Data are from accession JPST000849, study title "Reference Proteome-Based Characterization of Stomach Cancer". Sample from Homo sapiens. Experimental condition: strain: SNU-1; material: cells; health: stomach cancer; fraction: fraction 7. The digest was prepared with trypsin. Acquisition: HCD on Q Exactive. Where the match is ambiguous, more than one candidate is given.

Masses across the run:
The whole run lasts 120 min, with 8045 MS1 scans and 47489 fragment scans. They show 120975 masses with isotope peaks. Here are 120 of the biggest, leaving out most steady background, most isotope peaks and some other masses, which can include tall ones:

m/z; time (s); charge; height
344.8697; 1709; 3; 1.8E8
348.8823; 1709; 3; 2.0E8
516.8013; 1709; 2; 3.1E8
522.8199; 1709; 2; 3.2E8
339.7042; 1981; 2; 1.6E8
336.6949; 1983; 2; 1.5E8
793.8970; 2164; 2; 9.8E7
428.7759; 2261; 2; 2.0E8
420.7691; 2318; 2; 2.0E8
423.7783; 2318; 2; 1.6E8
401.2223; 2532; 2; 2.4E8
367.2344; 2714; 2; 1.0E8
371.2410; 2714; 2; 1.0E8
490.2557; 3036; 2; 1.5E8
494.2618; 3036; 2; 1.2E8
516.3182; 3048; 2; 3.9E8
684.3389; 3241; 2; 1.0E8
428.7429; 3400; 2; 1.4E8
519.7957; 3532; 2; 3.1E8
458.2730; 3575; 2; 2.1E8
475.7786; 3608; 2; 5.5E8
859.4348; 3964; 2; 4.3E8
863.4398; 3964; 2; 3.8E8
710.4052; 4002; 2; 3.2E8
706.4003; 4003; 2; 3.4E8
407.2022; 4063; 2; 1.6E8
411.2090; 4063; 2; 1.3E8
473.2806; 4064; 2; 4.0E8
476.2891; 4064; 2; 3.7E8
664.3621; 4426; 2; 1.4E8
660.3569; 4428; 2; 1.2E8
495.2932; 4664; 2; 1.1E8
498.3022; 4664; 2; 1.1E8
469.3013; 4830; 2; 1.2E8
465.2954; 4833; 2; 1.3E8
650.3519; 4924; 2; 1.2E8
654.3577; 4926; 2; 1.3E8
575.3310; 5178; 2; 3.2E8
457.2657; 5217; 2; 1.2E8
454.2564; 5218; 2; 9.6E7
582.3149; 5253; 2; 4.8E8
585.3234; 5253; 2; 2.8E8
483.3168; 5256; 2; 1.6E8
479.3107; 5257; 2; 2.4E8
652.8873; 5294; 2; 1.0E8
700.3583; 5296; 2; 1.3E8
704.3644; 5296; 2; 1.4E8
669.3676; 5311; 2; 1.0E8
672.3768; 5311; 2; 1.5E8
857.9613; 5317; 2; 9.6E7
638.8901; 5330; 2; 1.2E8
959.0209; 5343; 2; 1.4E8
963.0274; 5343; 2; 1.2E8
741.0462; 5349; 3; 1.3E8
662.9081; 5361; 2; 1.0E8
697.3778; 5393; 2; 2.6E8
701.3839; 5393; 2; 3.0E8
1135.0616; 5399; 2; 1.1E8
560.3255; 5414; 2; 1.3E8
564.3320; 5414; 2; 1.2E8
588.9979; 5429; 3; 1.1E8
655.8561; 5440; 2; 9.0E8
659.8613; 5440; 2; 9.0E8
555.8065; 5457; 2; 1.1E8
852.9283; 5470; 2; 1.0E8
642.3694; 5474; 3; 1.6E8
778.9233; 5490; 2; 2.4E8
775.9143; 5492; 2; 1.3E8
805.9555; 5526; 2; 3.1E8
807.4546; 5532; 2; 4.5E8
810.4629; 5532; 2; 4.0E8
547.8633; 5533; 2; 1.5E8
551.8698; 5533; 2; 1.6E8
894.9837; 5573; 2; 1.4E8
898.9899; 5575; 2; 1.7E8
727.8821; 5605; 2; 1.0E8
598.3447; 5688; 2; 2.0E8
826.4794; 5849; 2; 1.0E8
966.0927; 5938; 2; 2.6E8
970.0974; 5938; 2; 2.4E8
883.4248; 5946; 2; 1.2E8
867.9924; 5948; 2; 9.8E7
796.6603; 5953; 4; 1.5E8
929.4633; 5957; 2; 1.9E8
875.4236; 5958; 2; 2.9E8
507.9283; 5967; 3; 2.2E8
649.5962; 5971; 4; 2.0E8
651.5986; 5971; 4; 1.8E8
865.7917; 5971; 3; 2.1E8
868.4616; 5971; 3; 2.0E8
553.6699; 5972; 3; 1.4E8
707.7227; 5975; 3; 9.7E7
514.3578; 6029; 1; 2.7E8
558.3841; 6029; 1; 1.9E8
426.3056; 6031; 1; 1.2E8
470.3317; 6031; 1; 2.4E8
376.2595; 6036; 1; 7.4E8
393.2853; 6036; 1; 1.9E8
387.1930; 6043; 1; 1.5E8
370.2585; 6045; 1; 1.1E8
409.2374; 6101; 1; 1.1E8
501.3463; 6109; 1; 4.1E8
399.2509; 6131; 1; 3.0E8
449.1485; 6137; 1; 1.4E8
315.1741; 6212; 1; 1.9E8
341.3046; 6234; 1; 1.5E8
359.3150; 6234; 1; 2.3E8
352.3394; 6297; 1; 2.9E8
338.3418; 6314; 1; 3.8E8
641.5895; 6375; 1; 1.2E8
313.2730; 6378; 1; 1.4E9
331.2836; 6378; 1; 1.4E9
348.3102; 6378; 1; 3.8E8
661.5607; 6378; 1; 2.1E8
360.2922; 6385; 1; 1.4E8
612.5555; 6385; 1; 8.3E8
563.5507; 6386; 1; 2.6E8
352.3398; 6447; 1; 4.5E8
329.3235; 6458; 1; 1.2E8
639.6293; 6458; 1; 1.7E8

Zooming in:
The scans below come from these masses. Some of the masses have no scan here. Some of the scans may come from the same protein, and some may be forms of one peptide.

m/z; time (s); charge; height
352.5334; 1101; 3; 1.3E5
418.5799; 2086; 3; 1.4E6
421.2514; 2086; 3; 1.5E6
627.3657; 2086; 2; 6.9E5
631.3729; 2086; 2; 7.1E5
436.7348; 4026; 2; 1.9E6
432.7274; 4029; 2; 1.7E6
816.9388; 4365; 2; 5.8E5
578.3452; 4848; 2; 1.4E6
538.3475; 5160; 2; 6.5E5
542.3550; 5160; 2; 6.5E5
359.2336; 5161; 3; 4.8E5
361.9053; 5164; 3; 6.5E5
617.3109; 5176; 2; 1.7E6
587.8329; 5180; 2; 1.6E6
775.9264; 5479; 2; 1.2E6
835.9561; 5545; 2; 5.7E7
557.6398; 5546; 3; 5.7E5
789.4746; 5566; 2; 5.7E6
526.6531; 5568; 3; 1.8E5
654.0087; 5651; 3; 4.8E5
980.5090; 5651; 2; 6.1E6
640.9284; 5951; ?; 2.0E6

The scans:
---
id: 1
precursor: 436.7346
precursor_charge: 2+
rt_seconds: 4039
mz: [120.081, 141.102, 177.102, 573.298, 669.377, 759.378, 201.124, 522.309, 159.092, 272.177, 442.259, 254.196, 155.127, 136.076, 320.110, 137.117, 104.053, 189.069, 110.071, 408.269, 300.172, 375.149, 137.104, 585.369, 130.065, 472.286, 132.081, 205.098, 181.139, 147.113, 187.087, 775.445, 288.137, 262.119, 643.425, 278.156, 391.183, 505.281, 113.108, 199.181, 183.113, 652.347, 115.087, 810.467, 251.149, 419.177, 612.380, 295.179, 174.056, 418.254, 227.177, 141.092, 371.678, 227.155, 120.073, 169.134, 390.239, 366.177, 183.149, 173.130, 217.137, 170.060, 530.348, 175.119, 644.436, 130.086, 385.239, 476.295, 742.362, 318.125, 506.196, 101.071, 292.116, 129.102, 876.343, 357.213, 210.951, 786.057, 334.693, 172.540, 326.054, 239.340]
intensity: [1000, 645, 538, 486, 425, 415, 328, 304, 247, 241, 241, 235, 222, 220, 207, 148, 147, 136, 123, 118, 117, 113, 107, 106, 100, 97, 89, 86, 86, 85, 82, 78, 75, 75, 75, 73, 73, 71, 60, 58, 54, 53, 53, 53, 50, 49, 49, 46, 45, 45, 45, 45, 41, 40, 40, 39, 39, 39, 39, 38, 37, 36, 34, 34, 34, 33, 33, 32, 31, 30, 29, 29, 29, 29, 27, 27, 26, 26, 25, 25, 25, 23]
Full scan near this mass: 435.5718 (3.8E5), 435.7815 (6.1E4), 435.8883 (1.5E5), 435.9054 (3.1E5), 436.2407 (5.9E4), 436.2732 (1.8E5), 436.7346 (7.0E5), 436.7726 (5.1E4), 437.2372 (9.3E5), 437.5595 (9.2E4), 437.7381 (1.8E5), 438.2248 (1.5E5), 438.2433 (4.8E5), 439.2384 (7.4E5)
Ions assigned:
- 155.127: y1
- 254.196: y2
- 385.239: y3
- 442.259: y4
- 573.298: y5
- 759.378: y6
- 300.172: b2
- 137.117: y1-H2O
- 371.678: y6-NH3 2+
- 272.177: a2
- 288.137: int GMV
- 320.110: int MGM
- 375.149: int WMG
- 419.177: int MGMV
- 104.053: M immonium
- 159.092: W immonium
Peptide: IWMGMVK[Label:13C(6)15N(2)]
Confidence: firm
Source protein: Carnitine O-palmitoyltransferase 1, liver isoform (CPT1A, P50416)

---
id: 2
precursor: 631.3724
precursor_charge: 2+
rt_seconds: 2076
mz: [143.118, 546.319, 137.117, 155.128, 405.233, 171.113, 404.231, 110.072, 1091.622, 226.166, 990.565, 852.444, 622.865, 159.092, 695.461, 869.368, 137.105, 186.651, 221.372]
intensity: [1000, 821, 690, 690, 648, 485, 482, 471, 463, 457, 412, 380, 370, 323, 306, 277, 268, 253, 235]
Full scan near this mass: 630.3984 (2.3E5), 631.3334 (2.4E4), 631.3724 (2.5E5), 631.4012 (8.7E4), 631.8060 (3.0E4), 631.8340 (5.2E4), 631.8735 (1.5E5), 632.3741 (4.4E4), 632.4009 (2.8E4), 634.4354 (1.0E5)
Ions assigned:
- 155.128: y1
- 226.166: y2
- 695.461: y7
- 990.565: y10
- 1091.622: y11
- 546.319: y11 2+
- 171.113: b2
- 852.444: b9
- 137.117: y1-H2O
- 143.118: a2
- 622.865: precursor-NH3 2+
- 110.072: H immonium
Peptide: AVTGTHTLALAAK[Label:13C(6)15N(2)]
Confidence: firm
Source protein: Translation initiation factor eIF2B subunit beta (EIF2B2, P49770)

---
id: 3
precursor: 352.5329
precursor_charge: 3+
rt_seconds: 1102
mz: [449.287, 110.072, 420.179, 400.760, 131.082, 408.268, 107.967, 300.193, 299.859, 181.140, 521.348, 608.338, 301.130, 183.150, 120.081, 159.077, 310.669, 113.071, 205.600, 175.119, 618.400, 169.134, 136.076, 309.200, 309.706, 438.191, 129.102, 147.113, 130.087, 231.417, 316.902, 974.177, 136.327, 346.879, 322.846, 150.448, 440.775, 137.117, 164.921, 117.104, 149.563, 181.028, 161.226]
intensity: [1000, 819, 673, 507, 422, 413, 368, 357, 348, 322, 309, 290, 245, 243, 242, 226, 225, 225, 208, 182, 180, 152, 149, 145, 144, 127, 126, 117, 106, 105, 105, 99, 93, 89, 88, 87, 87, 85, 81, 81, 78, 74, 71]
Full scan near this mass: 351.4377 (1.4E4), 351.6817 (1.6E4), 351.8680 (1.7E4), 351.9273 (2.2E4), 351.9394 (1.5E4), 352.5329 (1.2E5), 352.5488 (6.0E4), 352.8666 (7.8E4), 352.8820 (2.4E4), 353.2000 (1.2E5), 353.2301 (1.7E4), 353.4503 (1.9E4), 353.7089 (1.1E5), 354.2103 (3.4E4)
Ions assigned:
- 181.140: y1
- 309.200: y2
- 408.268: y3
- 521.348: y4
- 618.400: y5
- 309.706: y5 2+
- 301.130: b2
- 438.191: b3
- 420.179: b3-H2O
- 110.072: H immonium
- 136.076: Y immonium
Peptide: HYHPIVQR[Label:13C(6)]
Confidence: firm
Source protein: Nucleolar complex protein 3 homolog (NOC3L, Q8WTT2)

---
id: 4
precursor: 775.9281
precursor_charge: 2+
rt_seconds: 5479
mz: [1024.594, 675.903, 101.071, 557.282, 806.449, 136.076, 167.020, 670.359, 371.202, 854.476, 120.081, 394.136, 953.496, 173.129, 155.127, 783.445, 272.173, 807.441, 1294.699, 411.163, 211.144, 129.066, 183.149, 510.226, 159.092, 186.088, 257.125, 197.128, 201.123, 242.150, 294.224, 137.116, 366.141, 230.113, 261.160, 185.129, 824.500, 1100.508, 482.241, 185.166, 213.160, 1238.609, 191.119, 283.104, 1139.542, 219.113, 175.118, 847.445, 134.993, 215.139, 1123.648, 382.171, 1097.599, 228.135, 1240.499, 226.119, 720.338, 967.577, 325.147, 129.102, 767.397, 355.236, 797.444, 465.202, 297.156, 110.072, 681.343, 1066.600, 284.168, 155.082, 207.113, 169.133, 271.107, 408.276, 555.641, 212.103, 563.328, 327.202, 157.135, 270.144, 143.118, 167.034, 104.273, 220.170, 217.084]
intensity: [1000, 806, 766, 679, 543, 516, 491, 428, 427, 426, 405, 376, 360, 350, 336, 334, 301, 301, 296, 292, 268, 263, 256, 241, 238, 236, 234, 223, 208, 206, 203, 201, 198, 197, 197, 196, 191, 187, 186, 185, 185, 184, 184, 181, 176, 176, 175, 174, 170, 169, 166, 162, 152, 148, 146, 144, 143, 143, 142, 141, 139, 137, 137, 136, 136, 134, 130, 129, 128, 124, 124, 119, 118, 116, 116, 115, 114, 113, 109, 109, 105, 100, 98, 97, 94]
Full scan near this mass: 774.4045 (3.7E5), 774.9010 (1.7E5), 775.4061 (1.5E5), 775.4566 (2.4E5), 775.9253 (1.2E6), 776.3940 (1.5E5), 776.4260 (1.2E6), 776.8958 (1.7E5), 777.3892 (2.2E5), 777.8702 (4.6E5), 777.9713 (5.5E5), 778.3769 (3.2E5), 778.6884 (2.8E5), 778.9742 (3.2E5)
Ions assigned:
- 155.127: y1
- 284.168: y2
- 371.202: y3
- 557.282: y4
- 670.359: y5
- 783.445: y6
- 854.476: y7
- 967.577: y8
- 1024.594: y9
- 1123.648: y10
- 1294.699: y12
- 129.066: b2
- 257.125: b3
- 137.116: y1-H2O
- 411.163: b5-NH3
- 510.226: b6-NH3
- 101.071: a2
- 767.397: precursor-NH3 2+
- 242.150: int GLA
- 355.236: int GLAL
- 159.092: W immonium
Peptide: AGQGNVGLALLWSEK[Label:13C(6)15N(2)]
Confidence: firm
Source protein: Iron-sulfur cluster assembly factor IBA57, mitochondrial (IBA57, Q5T440)

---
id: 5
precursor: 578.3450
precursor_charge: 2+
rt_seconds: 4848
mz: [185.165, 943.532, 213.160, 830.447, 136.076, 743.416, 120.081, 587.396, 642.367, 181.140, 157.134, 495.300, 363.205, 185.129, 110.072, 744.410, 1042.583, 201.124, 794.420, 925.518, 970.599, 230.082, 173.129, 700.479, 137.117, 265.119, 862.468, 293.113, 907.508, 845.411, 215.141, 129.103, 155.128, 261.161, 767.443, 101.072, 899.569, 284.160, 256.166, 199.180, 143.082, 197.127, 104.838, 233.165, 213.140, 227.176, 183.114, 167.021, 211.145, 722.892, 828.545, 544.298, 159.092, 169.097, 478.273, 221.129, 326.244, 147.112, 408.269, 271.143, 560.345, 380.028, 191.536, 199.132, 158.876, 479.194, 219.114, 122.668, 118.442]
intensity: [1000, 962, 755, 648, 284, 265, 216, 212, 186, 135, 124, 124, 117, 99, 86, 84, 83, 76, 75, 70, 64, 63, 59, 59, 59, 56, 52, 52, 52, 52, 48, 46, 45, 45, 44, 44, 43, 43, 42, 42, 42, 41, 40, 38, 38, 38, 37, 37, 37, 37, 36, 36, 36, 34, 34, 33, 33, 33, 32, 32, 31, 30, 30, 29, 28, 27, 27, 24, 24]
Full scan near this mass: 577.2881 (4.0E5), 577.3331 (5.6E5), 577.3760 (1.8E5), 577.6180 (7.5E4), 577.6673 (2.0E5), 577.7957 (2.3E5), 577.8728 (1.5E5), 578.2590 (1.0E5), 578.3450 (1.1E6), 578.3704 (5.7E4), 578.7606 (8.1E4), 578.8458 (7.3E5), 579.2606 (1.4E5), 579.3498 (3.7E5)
Ions assigned:
- 181.140: y1
- 408.269: y3
- 495.300: y4
- 642.367: y5
- 743.416: y6
- 830.447: y7
- 943.532: y8
- 213.160: b2
- 326.244: b3
- 862.468: b8
- 478.273: y4-NH3
- 363.205: y6-H2O 2+
- 925.518: y8-H2O
- 185.165: a2
- 173.129: int LS-CO
- 183.114: int LS-H2O
- 201.124: int LS
- 120.081: F immonium
Peptide: LVLSTFSNIR[Label:13C(6)]
Confidence: firm
Source protein: Protein POF1B (POF1B, Q8WVV4)

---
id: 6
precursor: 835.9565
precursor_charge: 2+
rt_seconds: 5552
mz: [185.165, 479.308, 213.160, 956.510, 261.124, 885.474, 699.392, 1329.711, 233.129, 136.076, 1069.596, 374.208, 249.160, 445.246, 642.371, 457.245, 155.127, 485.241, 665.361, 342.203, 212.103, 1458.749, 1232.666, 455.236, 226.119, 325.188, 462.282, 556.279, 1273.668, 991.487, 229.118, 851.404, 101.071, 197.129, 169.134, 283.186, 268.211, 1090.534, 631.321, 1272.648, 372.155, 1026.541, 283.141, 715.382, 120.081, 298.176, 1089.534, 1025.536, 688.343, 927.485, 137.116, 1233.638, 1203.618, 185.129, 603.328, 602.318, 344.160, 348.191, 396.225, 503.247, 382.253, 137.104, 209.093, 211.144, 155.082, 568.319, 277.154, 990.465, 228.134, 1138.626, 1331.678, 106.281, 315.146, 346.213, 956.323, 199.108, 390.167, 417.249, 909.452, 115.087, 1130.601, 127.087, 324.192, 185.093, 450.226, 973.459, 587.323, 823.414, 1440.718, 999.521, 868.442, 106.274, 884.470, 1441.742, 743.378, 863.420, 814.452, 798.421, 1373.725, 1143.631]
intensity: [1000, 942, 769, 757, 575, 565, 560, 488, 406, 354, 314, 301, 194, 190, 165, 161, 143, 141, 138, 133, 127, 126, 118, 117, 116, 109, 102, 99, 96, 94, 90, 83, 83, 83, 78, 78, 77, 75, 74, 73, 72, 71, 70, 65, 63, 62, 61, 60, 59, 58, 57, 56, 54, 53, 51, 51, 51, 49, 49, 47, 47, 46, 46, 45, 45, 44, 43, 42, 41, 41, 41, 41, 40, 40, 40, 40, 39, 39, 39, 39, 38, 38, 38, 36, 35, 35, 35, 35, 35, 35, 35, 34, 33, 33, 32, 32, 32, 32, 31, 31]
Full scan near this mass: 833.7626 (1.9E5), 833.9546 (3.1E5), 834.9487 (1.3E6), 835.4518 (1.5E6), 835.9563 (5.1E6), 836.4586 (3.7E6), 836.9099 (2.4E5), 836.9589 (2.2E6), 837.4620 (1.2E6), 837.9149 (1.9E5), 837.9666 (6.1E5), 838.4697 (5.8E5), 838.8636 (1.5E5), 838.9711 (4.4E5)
Ions assigned:
- 155.127: y1
- 268.211: y2
- 382.253: y3
- 479.308: y4
- 642.371: y5
- 699.392: y6
- 885.474: y7
- 956.510: y8
- 1069.596: y9
- 1232.666: y10
- 1329.711: y11
- 665.361: y11 2+
- 1458.749: y12
- 213.160: b2
- 342.203: b3
- 602.318: b5
- 137.116: y1-H2O
- 462.282: y4-NH3
- 868.442: y7-NH3
- 324.192: b3-H2O
- 185.165: a2
- 185.129: int IA
- 212.103: int PN
- 228.134: int NL
- 229.118: int VE
- 233.129: int PY-CO
- 249.160: int YI-CO
- 261.124: int PY
- 277.154: int YI
- 315.146: int AWG
- 325.188: int PNL
- 348.191: int YIA
- 372.155: int EPY-H2O
- 374.208: int PYI
- 390.167: int EPY
- 445.246: int PYIA
- 503.247: int EPYI
- 631.321: int PYIAW
- 688.343: int PYIAWG
- 136.076: Y immonium
Peptide: IVEPYIAWGYPNLK[Label:13C(6)15N(2)]
Confidence: firm
Source protein: Large ribosomal subunit protein uL30 (RPL7, P18124)

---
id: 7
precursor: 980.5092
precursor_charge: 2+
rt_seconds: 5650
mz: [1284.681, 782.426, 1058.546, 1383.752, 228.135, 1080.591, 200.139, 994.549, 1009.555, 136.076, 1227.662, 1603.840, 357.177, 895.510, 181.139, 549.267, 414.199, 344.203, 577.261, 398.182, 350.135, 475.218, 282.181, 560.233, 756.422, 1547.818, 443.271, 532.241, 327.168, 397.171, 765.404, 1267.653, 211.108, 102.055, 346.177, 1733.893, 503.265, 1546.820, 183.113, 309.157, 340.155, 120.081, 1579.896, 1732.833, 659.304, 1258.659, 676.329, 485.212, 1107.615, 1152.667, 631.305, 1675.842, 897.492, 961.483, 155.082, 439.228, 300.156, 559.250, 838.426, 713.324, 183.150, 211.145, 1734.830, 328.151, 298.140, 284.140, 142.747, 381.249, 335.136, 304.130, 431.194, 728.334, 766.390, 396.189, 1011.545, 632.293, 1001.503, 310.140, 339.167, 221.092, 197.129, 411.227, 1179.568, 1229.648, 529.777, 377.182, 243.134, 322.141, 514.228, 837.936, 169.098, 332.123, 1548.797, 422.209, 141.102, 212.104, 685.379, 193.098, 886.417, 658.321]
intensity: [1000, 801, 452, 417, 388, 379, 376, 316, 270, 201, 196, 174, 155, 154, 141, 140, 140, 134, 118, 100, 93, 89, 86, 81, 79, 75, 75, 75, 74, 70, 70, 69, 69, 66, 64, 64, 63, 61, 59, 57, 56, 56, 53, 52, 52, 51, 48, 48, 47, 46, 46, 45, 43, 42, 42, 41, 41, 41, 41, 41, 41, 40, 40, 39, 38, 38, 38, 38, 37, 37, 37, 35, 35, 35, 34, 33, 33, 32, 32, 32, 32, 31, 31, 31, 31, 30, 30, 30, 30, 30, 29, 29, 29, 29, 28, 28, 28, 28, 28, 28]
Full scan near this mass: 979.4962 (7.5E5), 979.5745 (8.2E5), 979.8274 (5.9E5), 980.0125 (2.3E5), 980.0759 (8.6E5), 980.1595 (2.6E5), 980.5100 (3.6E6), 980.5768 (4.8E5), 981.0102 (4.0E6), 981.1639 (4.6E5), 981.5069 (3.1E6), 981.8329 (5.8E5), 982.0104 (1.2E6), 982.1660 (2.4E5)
Ions assigned:
- 181.139: y1
- 344.203: y2
- 443.271: y3
- 685.379: y5
- 782.426: y6
- 895.510: y7
- 1009.555: y8
- 1080.591: y9
- 1227.662: y10
- 1284.681: y11
- 1383.752: y12
- 1546.820: y13
- 1603.840: y14
- 228.135: b2
- 357.177: b3
- 414.199: b4
- 577.261: b5
- 676.329: b6
- 765.404: y6-NH3
- 1267.653: y11-NH3
- 211.108: b2-NH3
- 339.167: b3-H2O
- 340.155: b3-NH3
- 396.189: b4-H2O
- 397.171: b4-NH3
- 559.250: b5-H2O
- 560.233: b5-NH3
- 658.321: b6-H2O
- 659.304: b6-NH3
- 200.139: a2
- 549.267: a5
- 183.150: int LP-CO
- 193.098: int GY-CO
- 211.145: int LP
- 212.104: int PN
- 221.092: int GY
- 243.134: int LE
- 300.156: int LEG
- 332.123: int EGY-H2O
- 350.135: int EGY
- 377.182: int GYVG
- 439.228: int NLPN
- 102.055: E immonium
- 120.081: F immonium
- 136.076: Y immonium
- 1547.818: y13 13C
Peptide: NLEGYVGFANLPNQVYR[Label:13C(6)]
Confidence: firm
Source protein: Septin-7 (SEPTIN7, Q16181)

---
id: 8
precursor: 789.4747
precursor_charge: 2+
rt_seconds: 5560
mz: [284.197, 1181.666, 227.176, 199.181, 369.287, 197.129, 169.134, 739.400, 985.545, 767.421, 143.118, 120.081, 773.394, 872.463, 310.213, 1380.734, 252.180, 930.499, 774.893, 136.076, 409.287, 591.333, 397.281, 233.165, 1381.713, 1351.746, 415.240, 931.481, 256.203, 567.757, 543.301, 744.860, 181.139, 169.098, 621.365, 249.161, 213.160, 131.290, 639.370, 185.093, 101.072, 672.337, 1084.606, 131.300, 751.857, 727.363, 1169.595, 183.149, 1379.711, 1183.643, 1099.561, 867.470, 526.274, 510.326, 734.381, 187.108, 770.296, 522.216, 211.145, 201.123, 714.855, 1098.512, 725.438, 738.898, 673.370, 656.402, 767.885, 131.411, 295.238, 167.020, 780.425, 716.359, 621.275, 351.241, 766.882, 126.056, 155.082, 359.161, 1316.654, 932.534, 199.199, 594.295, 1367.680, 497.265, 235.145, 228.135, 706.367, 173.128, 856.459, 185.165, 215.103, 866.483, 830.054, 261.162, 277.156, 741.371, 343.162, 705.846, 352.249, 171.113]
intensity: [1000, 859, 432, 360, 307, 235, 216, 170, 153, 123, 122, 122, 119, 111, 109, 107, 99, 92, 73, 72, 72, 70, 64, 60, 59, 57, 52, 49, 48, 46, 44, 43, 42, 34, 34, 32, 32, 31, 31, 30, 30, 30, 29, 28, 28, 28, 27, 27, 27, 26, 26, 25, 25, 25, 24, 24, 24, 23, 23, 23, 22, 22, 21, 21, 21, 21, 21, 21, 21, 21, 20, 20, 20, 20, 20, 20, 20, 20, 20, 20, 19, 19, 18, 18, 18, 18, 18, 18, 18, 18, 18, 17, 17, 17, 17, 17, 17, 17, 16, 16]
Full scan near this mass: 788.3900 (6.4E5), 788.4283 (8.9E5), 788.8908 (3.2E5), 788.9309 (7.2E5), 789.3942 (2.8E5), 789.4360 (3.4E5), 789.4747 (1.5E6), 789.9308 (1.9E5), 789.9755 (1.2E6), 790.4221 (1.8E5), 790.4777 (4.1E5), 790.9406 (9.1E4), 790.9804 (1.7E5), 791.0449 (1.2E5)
Ions assigned:
- 252.180: y2
- 415.240: y3
- 543.301: y4
- 672.337: y5
- 773.394: y6
- 872.463: y7
- 985.545: y8
- 1084.606: y9
- 1181.666: y10
- 591.333: y10 2+
- 227.176: b2
- 284.197: b3
- 397.281: b4
- 526.274: y4-NH3
- 639.370: y11-NH3 2+
- 199.181: a2
- 256.203: a3
- 369.287: a4
- 143.118: int LG-CO
- 169.134: int PV-CO
- 171.113: int LG
- 173.128: int VT-CO
- 183.149: int IP-CO
- 185.165: int VI-CO
- 197.129: int PV
- 201.123: int VT
- 211.145: int IP
- 213.160: int VI
- 310.213: int IPV
- 510.326: int PVIVT
- 522.216: int TEQY
- 101.072: Q immonium
- 136.076: Y immonium
Peptide: ILGIPVIVTEQYPK[Label:13C(6)15N(2)]
Confidence: firm
Source protein: Isochorismatase domain-containing protein 1 (ISOC1, Q96CN7)

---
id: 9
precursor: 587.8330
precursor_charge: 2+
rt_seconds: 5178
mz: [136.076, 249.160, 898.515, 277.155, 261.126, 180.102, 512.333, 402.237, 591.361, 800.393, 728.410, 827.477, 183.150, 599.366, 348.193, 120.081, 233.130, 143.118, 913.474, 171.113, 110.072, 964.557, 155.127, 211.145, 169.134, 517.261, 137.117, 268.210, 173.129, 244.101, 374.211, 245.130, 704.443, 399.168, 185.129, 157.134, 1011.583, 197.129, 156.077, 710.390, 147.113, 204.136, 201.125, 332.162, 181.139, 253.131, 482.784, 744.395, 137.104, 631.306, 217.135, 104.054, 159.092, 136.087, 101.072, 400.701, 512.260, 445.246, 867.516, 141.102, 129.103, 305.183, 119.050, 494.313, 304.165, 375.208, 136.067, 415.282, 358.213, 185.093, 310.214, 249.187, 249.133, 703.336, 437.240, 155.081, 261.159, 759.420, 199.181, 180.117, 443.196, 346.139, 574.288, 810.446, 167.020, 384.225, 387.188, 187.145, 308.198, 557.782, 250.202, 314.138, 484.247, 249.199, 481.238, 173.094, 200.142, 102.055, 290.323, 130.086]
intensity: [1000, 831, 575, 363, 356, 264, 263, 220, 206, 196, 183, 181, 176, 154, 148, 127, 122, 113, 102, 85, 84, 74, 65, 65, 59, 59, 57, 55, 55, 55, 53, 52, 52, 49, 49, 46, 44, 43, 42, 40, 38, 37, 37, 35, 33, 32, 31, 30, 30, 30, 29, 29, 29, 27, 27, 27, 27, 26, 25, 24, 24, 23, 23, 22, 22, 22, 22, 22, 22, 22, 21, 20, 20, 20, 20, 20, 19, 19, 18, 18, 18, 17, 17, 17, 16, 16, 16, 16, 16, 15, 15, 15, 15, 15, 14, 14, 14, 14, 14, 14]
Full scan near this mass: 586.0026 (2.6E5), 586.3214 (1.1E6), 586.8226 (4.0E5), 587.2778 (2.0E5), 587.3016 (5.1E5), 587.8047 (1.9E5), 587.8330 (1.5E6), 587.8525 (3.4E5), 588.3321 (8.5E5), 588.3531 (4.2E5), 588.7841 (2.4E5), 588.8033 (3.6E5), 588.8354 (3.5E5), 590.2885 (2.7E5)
Ions assigned:
- 155.127: y1
- 268.210: y2
- 415.282: y3
- 512.333: y4
- 599.366: y5
- 728.410: y6
- 827.477: y7
- 898.515: y8
- 277.155: b2
- 348.193: b3
- 137.117: y1-H2O
- 250.202: y2-H2O
- 710.390: y6-H2O
- 810.446: y7-NH3
- 249.160: a2
- 143.118: int AV-CO
- 157.134: int LA-CO
- 171.113: int AV
- 185.093: int SP
- 185.129: int LA
- 217.135: int PF-CO
- 245.130: int PF
- 261.159: int FL
- 314.138: int ESP
- 332.162: int SPF
- 358.213: int PFL
- 387.188: int AVES
- 445.246: int SPFL
- 102.055: E immonium
- 120.081: F immonium
- 136.076: Y immonium
Peptide: YLAVESPFLK[Label:13C(6)15N(2)]
Confidence: firm
Source protein: Carnitine O-palmitoyltransferase 1, liver isoform (CPT1A, P50416)

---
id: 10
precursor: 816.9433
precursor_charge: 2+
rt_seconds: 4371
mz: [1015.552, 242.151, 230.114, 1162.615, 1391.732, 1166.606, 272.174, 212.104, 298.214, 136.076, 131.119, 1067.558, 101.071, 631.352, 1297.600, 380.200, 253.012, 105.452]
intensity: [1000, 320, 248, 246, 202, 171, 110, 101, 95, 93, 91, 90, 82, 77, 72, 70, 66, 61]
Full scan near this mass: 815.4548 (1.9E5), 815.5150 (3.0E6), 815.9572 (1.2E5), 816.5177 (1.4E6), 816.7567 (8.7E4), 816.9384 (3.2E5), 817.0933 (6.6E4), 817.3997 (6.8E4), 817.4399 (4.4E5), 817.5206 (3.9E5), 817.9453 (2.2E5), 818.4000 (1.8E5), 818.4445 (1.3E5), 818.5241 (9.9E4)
Ions assigned:
- 631.352: y5
- 1015.552: y9
- 1162.615: y10
- 1391.732: y12
- 242.151: b2
- 212.104: int QT-H2O
- 230.114: int QT
- 101.071: Q immonium
- 136.076: Y immonium
Peptide: LQTQFPSTVSTVYR[Label:13C(6)]
Confidence: good
Source protein: Cytoplasmic tRNA 2-thiolation protein 2 (CTU2, Q2VPK5)

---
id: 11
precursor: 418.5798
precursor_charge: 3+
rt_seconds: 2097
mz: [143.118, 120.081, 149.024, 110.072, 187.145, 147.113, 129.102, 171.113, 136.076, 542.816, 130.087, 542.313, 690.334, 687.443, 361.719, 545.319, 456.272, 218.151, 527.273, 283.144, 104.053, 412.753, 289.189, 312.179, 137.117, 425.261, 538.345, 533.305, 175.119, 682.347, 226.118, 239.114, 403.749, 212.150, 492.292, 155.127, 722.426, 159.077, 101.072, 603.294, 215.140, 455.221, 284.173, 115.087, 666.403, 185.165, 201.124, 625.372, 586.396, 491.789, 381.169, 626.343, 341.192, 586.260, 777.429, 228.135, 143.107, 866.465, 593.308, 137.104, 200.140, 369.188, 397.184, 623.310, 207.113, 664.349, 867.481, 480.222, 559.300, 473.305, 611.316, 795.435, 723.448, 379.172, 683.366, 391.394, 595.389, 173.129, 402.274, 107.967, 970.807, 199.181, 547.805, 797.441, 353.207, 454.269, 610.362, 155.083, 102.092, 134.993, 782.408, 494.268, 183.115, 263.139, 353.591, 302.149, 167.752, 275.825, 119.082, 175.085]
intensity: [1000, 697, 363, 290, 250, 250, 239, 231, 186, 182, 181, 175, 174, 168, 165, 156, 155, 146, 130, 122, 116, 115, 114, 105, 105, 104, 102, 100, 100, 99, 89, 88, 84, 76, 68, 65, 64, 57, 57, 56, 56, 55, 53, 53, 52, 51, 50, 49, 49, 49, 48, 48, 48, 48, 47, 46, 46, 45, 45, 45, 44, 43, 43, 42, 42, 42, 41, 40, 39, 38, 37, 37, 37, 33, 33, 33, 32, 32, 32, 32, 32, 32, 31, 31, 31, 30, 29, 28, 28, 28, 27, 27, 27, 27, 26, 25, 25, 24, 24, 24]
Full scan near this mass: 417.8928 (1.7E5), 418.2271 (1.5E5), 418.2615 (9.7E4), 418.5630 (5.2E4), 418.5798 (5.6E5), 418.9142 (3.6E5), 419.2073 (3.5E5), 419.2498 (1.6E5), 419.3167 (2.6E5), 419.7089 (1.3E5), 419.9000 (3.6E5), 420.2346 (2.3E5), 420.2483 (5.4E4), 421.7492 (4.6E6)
Compared with scan 2, this peptide measures about 8.01 Da lighter. Recurring here: scan 2's b2. Shifted by that mass, divided by the ion's charge: that scan's y1 to 147.113, y2 to 218.151, y7 to 687.443, y11 2+ to 542.313.
Ions assigned:
- 147.113: y1
- 218.151: y2
- 289.189: y3
- 402.274: y4
- 473.305: y5
- 586.396: y6
- 687.443: y7
- 412.753: y8 2+
- 491.789: y10 2+
- 542.313: y11 2+
- 171.113: b2
- 129.102: y1-H2O
- 130.087: y1-NH3
- 200.140: y2-H2O
- 201.124: y2-NH3
- 403.749: y8-H2O 2+
- 454.269: y9-H2O 2+
- 533.305: y11-H2O 2+
- 143.118: a2
- 397.184: int TGTH
- 110.072: H immonium
- 542.816: y11 2+ 13C
Peptide: AVTGTHTLALAAK
Confidence: firm
Source protein: Translation initiation factor eIF2B subunit beta (EIF2B2, P49770)

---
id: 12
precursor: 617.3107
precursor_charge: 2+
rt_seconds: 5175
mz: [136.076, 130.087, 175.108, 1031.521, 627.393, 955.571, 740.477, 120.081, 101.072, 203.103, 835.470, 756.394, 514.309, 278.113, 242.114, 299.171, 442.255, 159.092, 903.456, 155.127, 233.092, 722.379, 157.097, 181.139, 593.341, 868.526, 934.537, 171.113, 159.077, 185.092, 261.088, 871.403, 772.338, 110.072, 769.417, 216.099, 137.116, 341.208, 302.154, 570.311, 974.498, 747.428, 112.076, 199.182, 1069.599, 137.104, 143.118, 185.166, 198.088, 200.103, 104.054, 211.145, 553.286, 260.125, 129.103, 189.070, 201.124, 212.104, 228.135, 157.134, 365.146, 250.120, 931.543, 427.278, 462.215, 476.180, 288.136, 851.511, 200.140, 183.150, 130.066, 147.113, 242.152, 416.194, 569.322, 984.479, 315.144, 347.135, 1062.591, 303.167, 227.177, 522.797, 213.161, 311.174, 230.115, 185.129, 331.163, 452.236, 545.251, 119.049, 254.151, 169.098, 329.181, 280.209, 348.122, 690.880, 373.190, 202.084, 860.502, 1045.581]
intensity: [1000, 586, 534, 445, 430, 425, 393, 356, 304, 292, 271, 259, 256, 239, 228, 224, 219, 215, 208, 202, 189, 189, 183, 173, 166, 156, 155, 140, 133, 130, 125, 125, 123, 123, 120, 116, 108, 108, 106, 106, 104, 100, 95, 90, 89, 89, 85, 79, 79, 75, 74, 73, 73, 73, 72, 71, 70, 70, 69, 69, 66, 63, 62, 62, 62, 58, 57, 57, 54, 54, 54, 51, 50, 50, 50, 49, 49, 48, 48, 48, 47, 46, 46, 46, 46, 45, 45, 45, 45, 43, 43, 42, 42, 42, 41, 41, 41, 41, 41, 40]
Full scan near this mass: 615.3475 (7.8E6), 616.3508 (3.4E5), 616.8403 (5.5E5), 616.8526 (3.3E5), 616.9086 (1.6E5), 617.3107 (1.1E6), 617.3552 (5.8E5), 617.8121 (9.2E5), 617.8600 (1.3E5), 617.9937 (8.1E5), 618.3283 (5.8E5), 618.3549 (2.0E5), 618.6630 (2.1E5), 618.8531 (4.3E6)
Ions assigned:
- 155.127: y1
- 341.208: y2
- 442.255: y3
- 570.311: y4
- 756.394: y5
- 903.456: y6
- 452.236: y6 2+
- 974.498: y7
- 1031.521: y8
- 203.103: b2
- 260.125: b3
- 331.163: b4
- 137.116: y1-H2O
- 553.286: y4-NH3
- 185.092: b2-H2O
- 242.114: b3-H2O
- 175.108: a2
- 303.167: a4
- 212.104: int TGA-H2O
- 230.115: int TGA
- 416.194: int WQT
- 462.215: int FWQ
- 101.072: Q immonium
- 120.081: F immonium
- 159.092: W immonium
Peptide: TTGAFWQTWK[Label:13C(6)15N(2)]
Confidence: firm
Source protein: Pre-mRNA-splicing factor SYF1 (XAB2, Q9HCS7)

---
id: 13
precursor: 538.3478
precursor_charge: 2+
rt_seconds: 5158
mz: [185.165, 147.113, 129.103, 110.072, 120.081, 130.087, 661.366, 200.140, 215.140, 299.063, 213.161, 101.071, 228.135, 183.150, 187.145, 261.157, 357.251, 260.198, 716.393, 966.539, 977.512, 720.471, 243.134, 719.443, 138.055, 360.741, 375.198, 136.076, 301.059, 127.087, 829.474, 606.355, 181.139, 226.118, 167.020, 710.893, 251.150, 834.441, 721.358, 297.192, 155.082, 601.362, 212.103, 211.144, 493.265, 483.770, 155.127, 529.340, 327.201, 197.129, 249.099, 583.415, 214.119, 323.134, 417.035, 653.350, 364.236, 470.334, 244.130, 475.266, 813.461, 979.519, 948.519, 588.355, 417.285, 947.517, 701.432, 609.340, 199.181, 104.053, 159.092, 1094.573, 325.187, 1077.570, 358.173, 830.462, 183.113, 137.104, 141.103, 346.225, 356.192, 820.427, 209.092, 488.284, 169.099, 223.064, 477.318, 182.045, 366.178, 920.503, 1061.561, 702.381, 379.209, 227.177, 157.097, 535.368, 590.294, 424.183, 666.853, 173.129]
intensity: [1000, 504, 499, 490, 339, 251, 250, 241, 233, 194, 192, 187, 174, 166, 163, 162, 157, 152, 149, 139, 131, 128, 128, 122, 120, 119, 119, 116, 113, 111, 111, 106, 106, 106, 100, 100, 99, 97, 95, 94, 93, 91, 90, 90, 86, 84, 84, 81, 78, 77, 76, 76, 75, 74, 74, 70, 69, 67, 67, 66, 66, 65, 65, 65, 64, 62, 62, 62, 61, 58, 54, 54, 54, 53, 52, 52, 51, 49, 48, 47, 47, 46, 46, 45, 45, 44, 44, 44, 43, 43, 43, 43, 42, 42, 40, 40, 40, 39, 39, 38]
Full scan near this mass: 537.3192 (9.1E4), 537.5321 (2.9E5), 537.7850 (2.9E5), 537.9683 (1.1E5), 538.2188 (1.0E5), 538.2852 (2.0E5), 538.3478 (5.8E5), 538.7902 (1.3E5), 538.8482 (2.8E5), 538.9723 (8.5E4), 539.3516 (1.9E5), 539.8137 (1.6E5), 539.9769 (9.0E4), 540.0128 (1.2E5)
Ions assigned:
- 147.113: y1
- 260.198: y2
- 357.251: y3
- 470.334: y4
- 583.415: y5
- 720.471: y6
- 360.741: y6 2+
- 417.285: y7 2+
- 243.134: b2
- 606.355: b5
- 719.443: b6
- 129.103: y1-H2O
- 130.087: y1-NH3
- 475.266: b4-H2O
- 588.355: b5-H2O
- 701.432: b6-H2O
- 215.140: a2
- 529.340: precursor-H2O 2+
- 364.236: int LIH
- 477.318: int LIHL
- 110.072: H immonium
Peptide: ELIHLLPIK
Confidence: firm
Source protein: Nucleolar complex protein 3 homolog (NOC3L, Q8WTT2)

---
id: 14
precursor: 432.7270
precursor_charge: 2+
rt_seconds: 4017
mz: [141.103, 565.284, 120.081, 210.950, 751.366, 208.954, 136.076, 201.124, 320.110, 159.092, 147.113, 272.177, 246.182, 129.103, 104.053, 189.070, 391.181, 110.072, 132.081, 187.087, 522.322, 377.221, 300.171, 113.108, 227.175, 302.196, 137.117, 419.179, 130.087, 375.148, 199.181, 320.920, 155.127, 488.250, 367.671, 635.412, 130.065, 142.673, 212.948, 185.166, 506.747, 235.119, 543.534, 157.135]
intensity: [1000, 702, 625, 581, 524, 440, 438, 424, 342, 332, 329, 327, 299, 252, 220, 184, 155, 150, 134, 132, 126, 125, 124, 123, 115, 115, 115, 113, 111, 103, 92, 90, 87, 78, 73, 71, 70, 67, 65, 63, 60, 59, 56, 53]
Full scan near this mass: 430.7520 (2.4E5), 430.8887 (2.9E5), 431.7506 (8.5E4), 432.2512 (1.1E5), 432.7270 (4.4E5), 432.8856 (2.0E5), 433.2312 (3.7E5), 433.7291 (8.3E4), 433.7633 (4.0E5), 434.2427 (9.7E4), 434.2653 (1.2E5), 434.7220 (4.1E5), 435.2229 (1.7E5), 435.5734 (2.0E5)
Compared with scan 1, this peptide measures about 8.02 Da lighter. The peaks in common include that scan's b2. Shifted by that mass: that scan's y1 to 147.113, y2 to 246.182, y3 to 377.221, y5 to 565.284, y6 to 751.366.
Ions assigned:
- 147.113: y1
- 246.182: y2
- 377.221: y3
- 565.284: y5
- 751.366: y6
- 300.171: b2
- 129.103: y1-H2O
- 130.087: y1-NH3
- 367.671: y6-NH3 2+
- 272.177: a2
- 320.110: int MGM
- 375.148: int WMG
- 419.179: int MGMV
- 104.053: M immonium
- 159.092: W immonium
Peptide: IWMGMVK
Confidence: good
Source protein: Carnitine O-palmitoyltransferase 1, liver isoform (CPT1A, P50416)

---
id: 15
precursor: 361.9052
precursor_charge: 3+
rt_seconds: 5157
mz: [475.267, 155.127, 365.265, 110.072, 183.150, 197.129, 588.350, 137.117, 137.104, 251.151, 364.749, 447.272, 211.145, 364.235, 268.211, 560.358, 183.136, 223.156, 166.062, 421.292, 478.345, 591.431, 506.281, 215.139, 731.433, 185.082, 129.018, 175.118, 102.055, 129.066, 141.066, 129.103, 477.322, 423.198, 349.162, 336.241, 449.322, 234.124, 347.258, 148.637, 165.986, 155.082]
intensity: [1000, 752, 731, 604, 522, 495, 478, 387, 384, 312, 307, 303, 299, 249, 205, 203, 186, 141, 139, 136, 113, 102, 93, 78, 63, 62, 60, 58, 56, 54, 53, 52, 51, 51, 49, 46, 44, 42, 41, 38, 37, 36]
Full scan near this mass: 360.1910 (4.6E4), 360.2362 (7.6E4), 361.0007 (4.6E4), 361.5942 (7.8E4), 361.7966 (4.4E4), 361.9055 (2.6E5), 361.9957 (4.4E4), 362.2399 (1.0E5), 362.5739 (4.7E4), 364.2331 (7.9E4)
Against scan 13, the neutral mass is about 8.01 Da heavier. Moved by the same mass: scan 13's y1 to 155.127, y2 to 268.211, y3 to 365.265, y4 to 478.345, y5 to 591.431.
Ions assigned:
- 155.127: y1
- 268.211: y2
- 365.265: y3
- 183.136: y3 2+
- 478.345: y4
- 591.431: y5
- 364.749: y6 2+
- 421.292: y7 2+
- 137.117: y1-H2O
- 475.267: b4-H2O
- 588.350: b5-H2O
- 102.055: a1
- 215.139: a2
- 183.150: int LP-CO
- 211.145: int LP
- 223.156: int IH-CO
- 251.151: int IH
- 364.235: int LIH
- 477.322: int LIHL
- 110.072: H immonium
Peptide: ELIHLLPIK[Label:13C(6)15N(2)]
Confidence: firm
Source protein: Nucleolar complex protein 3 homolog (NOC3L, Q8WTT2)

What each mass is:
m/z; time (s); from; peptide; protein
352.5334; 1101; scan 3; HYHPIVQR[Label:13C(6)]; NOC3L
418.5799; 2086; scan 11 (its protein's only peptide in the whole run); AVTGTHTLALAAK; EIF2B2 (rests on one peptide)
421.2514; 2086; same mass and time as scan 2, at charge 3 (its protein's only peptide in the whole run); AVTGTHTLALAAK[Label:13C(6)15N(2)]; EIF2B2 (rests on one peptide)
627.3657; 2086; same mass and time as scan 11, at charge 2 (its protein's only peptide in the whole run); AVTGTHTLALAAK; EIF2B2 (rests on one peptide)
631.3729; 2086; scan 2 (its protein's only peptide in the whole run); AVTGTHTLALAAK[Label:13C(6)15N(2)]; EIF2B2 (rests on one peptide)
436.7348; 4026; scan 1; IWMGMVK[Label:13C(6)15N(2)]; CPT1A
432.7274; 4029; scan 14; IWMGMVK; CPT1A
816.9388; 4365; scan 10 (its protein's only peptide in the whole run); LQTQFPSTVSTVYR[Label:13C(6)]; CTU2 (rests on one peptide)
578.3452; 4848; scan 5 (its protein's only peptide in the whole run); LVLSTFSNIR[Label:13C(6)]; POF1B (rests on one peptide)
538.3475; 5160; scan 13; ELIHLLPIK; NOC3L
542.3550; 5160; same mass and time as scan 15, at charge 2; ELIHLLPIK[Label:13C(6)15N(2)]; NOC3L
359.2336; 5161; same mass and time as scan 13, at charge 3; ELIHLLPIK; NOC3L
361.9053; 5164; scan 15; ELIHLLPIK[Label:13C(6)15N(2)]; NOC3L
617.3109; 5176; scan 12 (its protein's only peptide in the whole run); TTGAFWQTWK[Label:13C(6)15N(2)]; XAB2 (rests on one peptide)
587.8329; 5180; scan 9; YLAVESPFLK[Label:13C(6)15N(2)]; CPT1A
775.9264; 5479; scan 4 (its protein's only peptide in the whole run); AGQGNVGLALLWSEK[Label:13C(6)15N(2)]; IBA57 (rests on one peptide)
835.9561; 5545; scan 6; IVEPYIAWGYPNLK[Label:13C(6)15N(2)]; RPL7
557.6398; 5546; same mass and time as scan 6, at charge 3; IVEPYIAWGYPNLK[Label:13C(6)15N(2)]; RPL7
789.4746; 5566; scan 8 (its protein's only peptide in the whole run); ILGIPVIVTEQYPK[Label:13C(6)15N(2)]; ISOC1 (rests on one peptide)
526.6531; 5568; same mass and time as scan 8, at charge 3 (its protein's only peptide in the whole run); ILGIPVIVTEQYPK[Label:13C(6)15N(2)]; ISOC1 (rests on one peptide)
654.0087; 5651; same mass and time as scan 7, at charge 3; NLEGYVGFANLPNQVYR[Label:13C(6)]; SEPTIN7
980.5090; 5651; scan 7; NLEGYVGFANLPNQVYR[Label:13C(6)]; SEPTIN7
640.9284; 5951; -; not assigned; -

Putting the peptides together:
- Scans 1, 9 and 14: 2 peptides of Carnitine O-palmitoyltransferase 1, liver isoform (CPT1A, P50416). These scans cover residues 149-155 and 666-675 of its 773 residues.
- Scans 3, 13 and 15: 2 peptides of Nucleolar complex protein 3 homolog (NOC3L, Q8WTT2). These scans cover residues 148-156 and 699-706 of its 800 residues.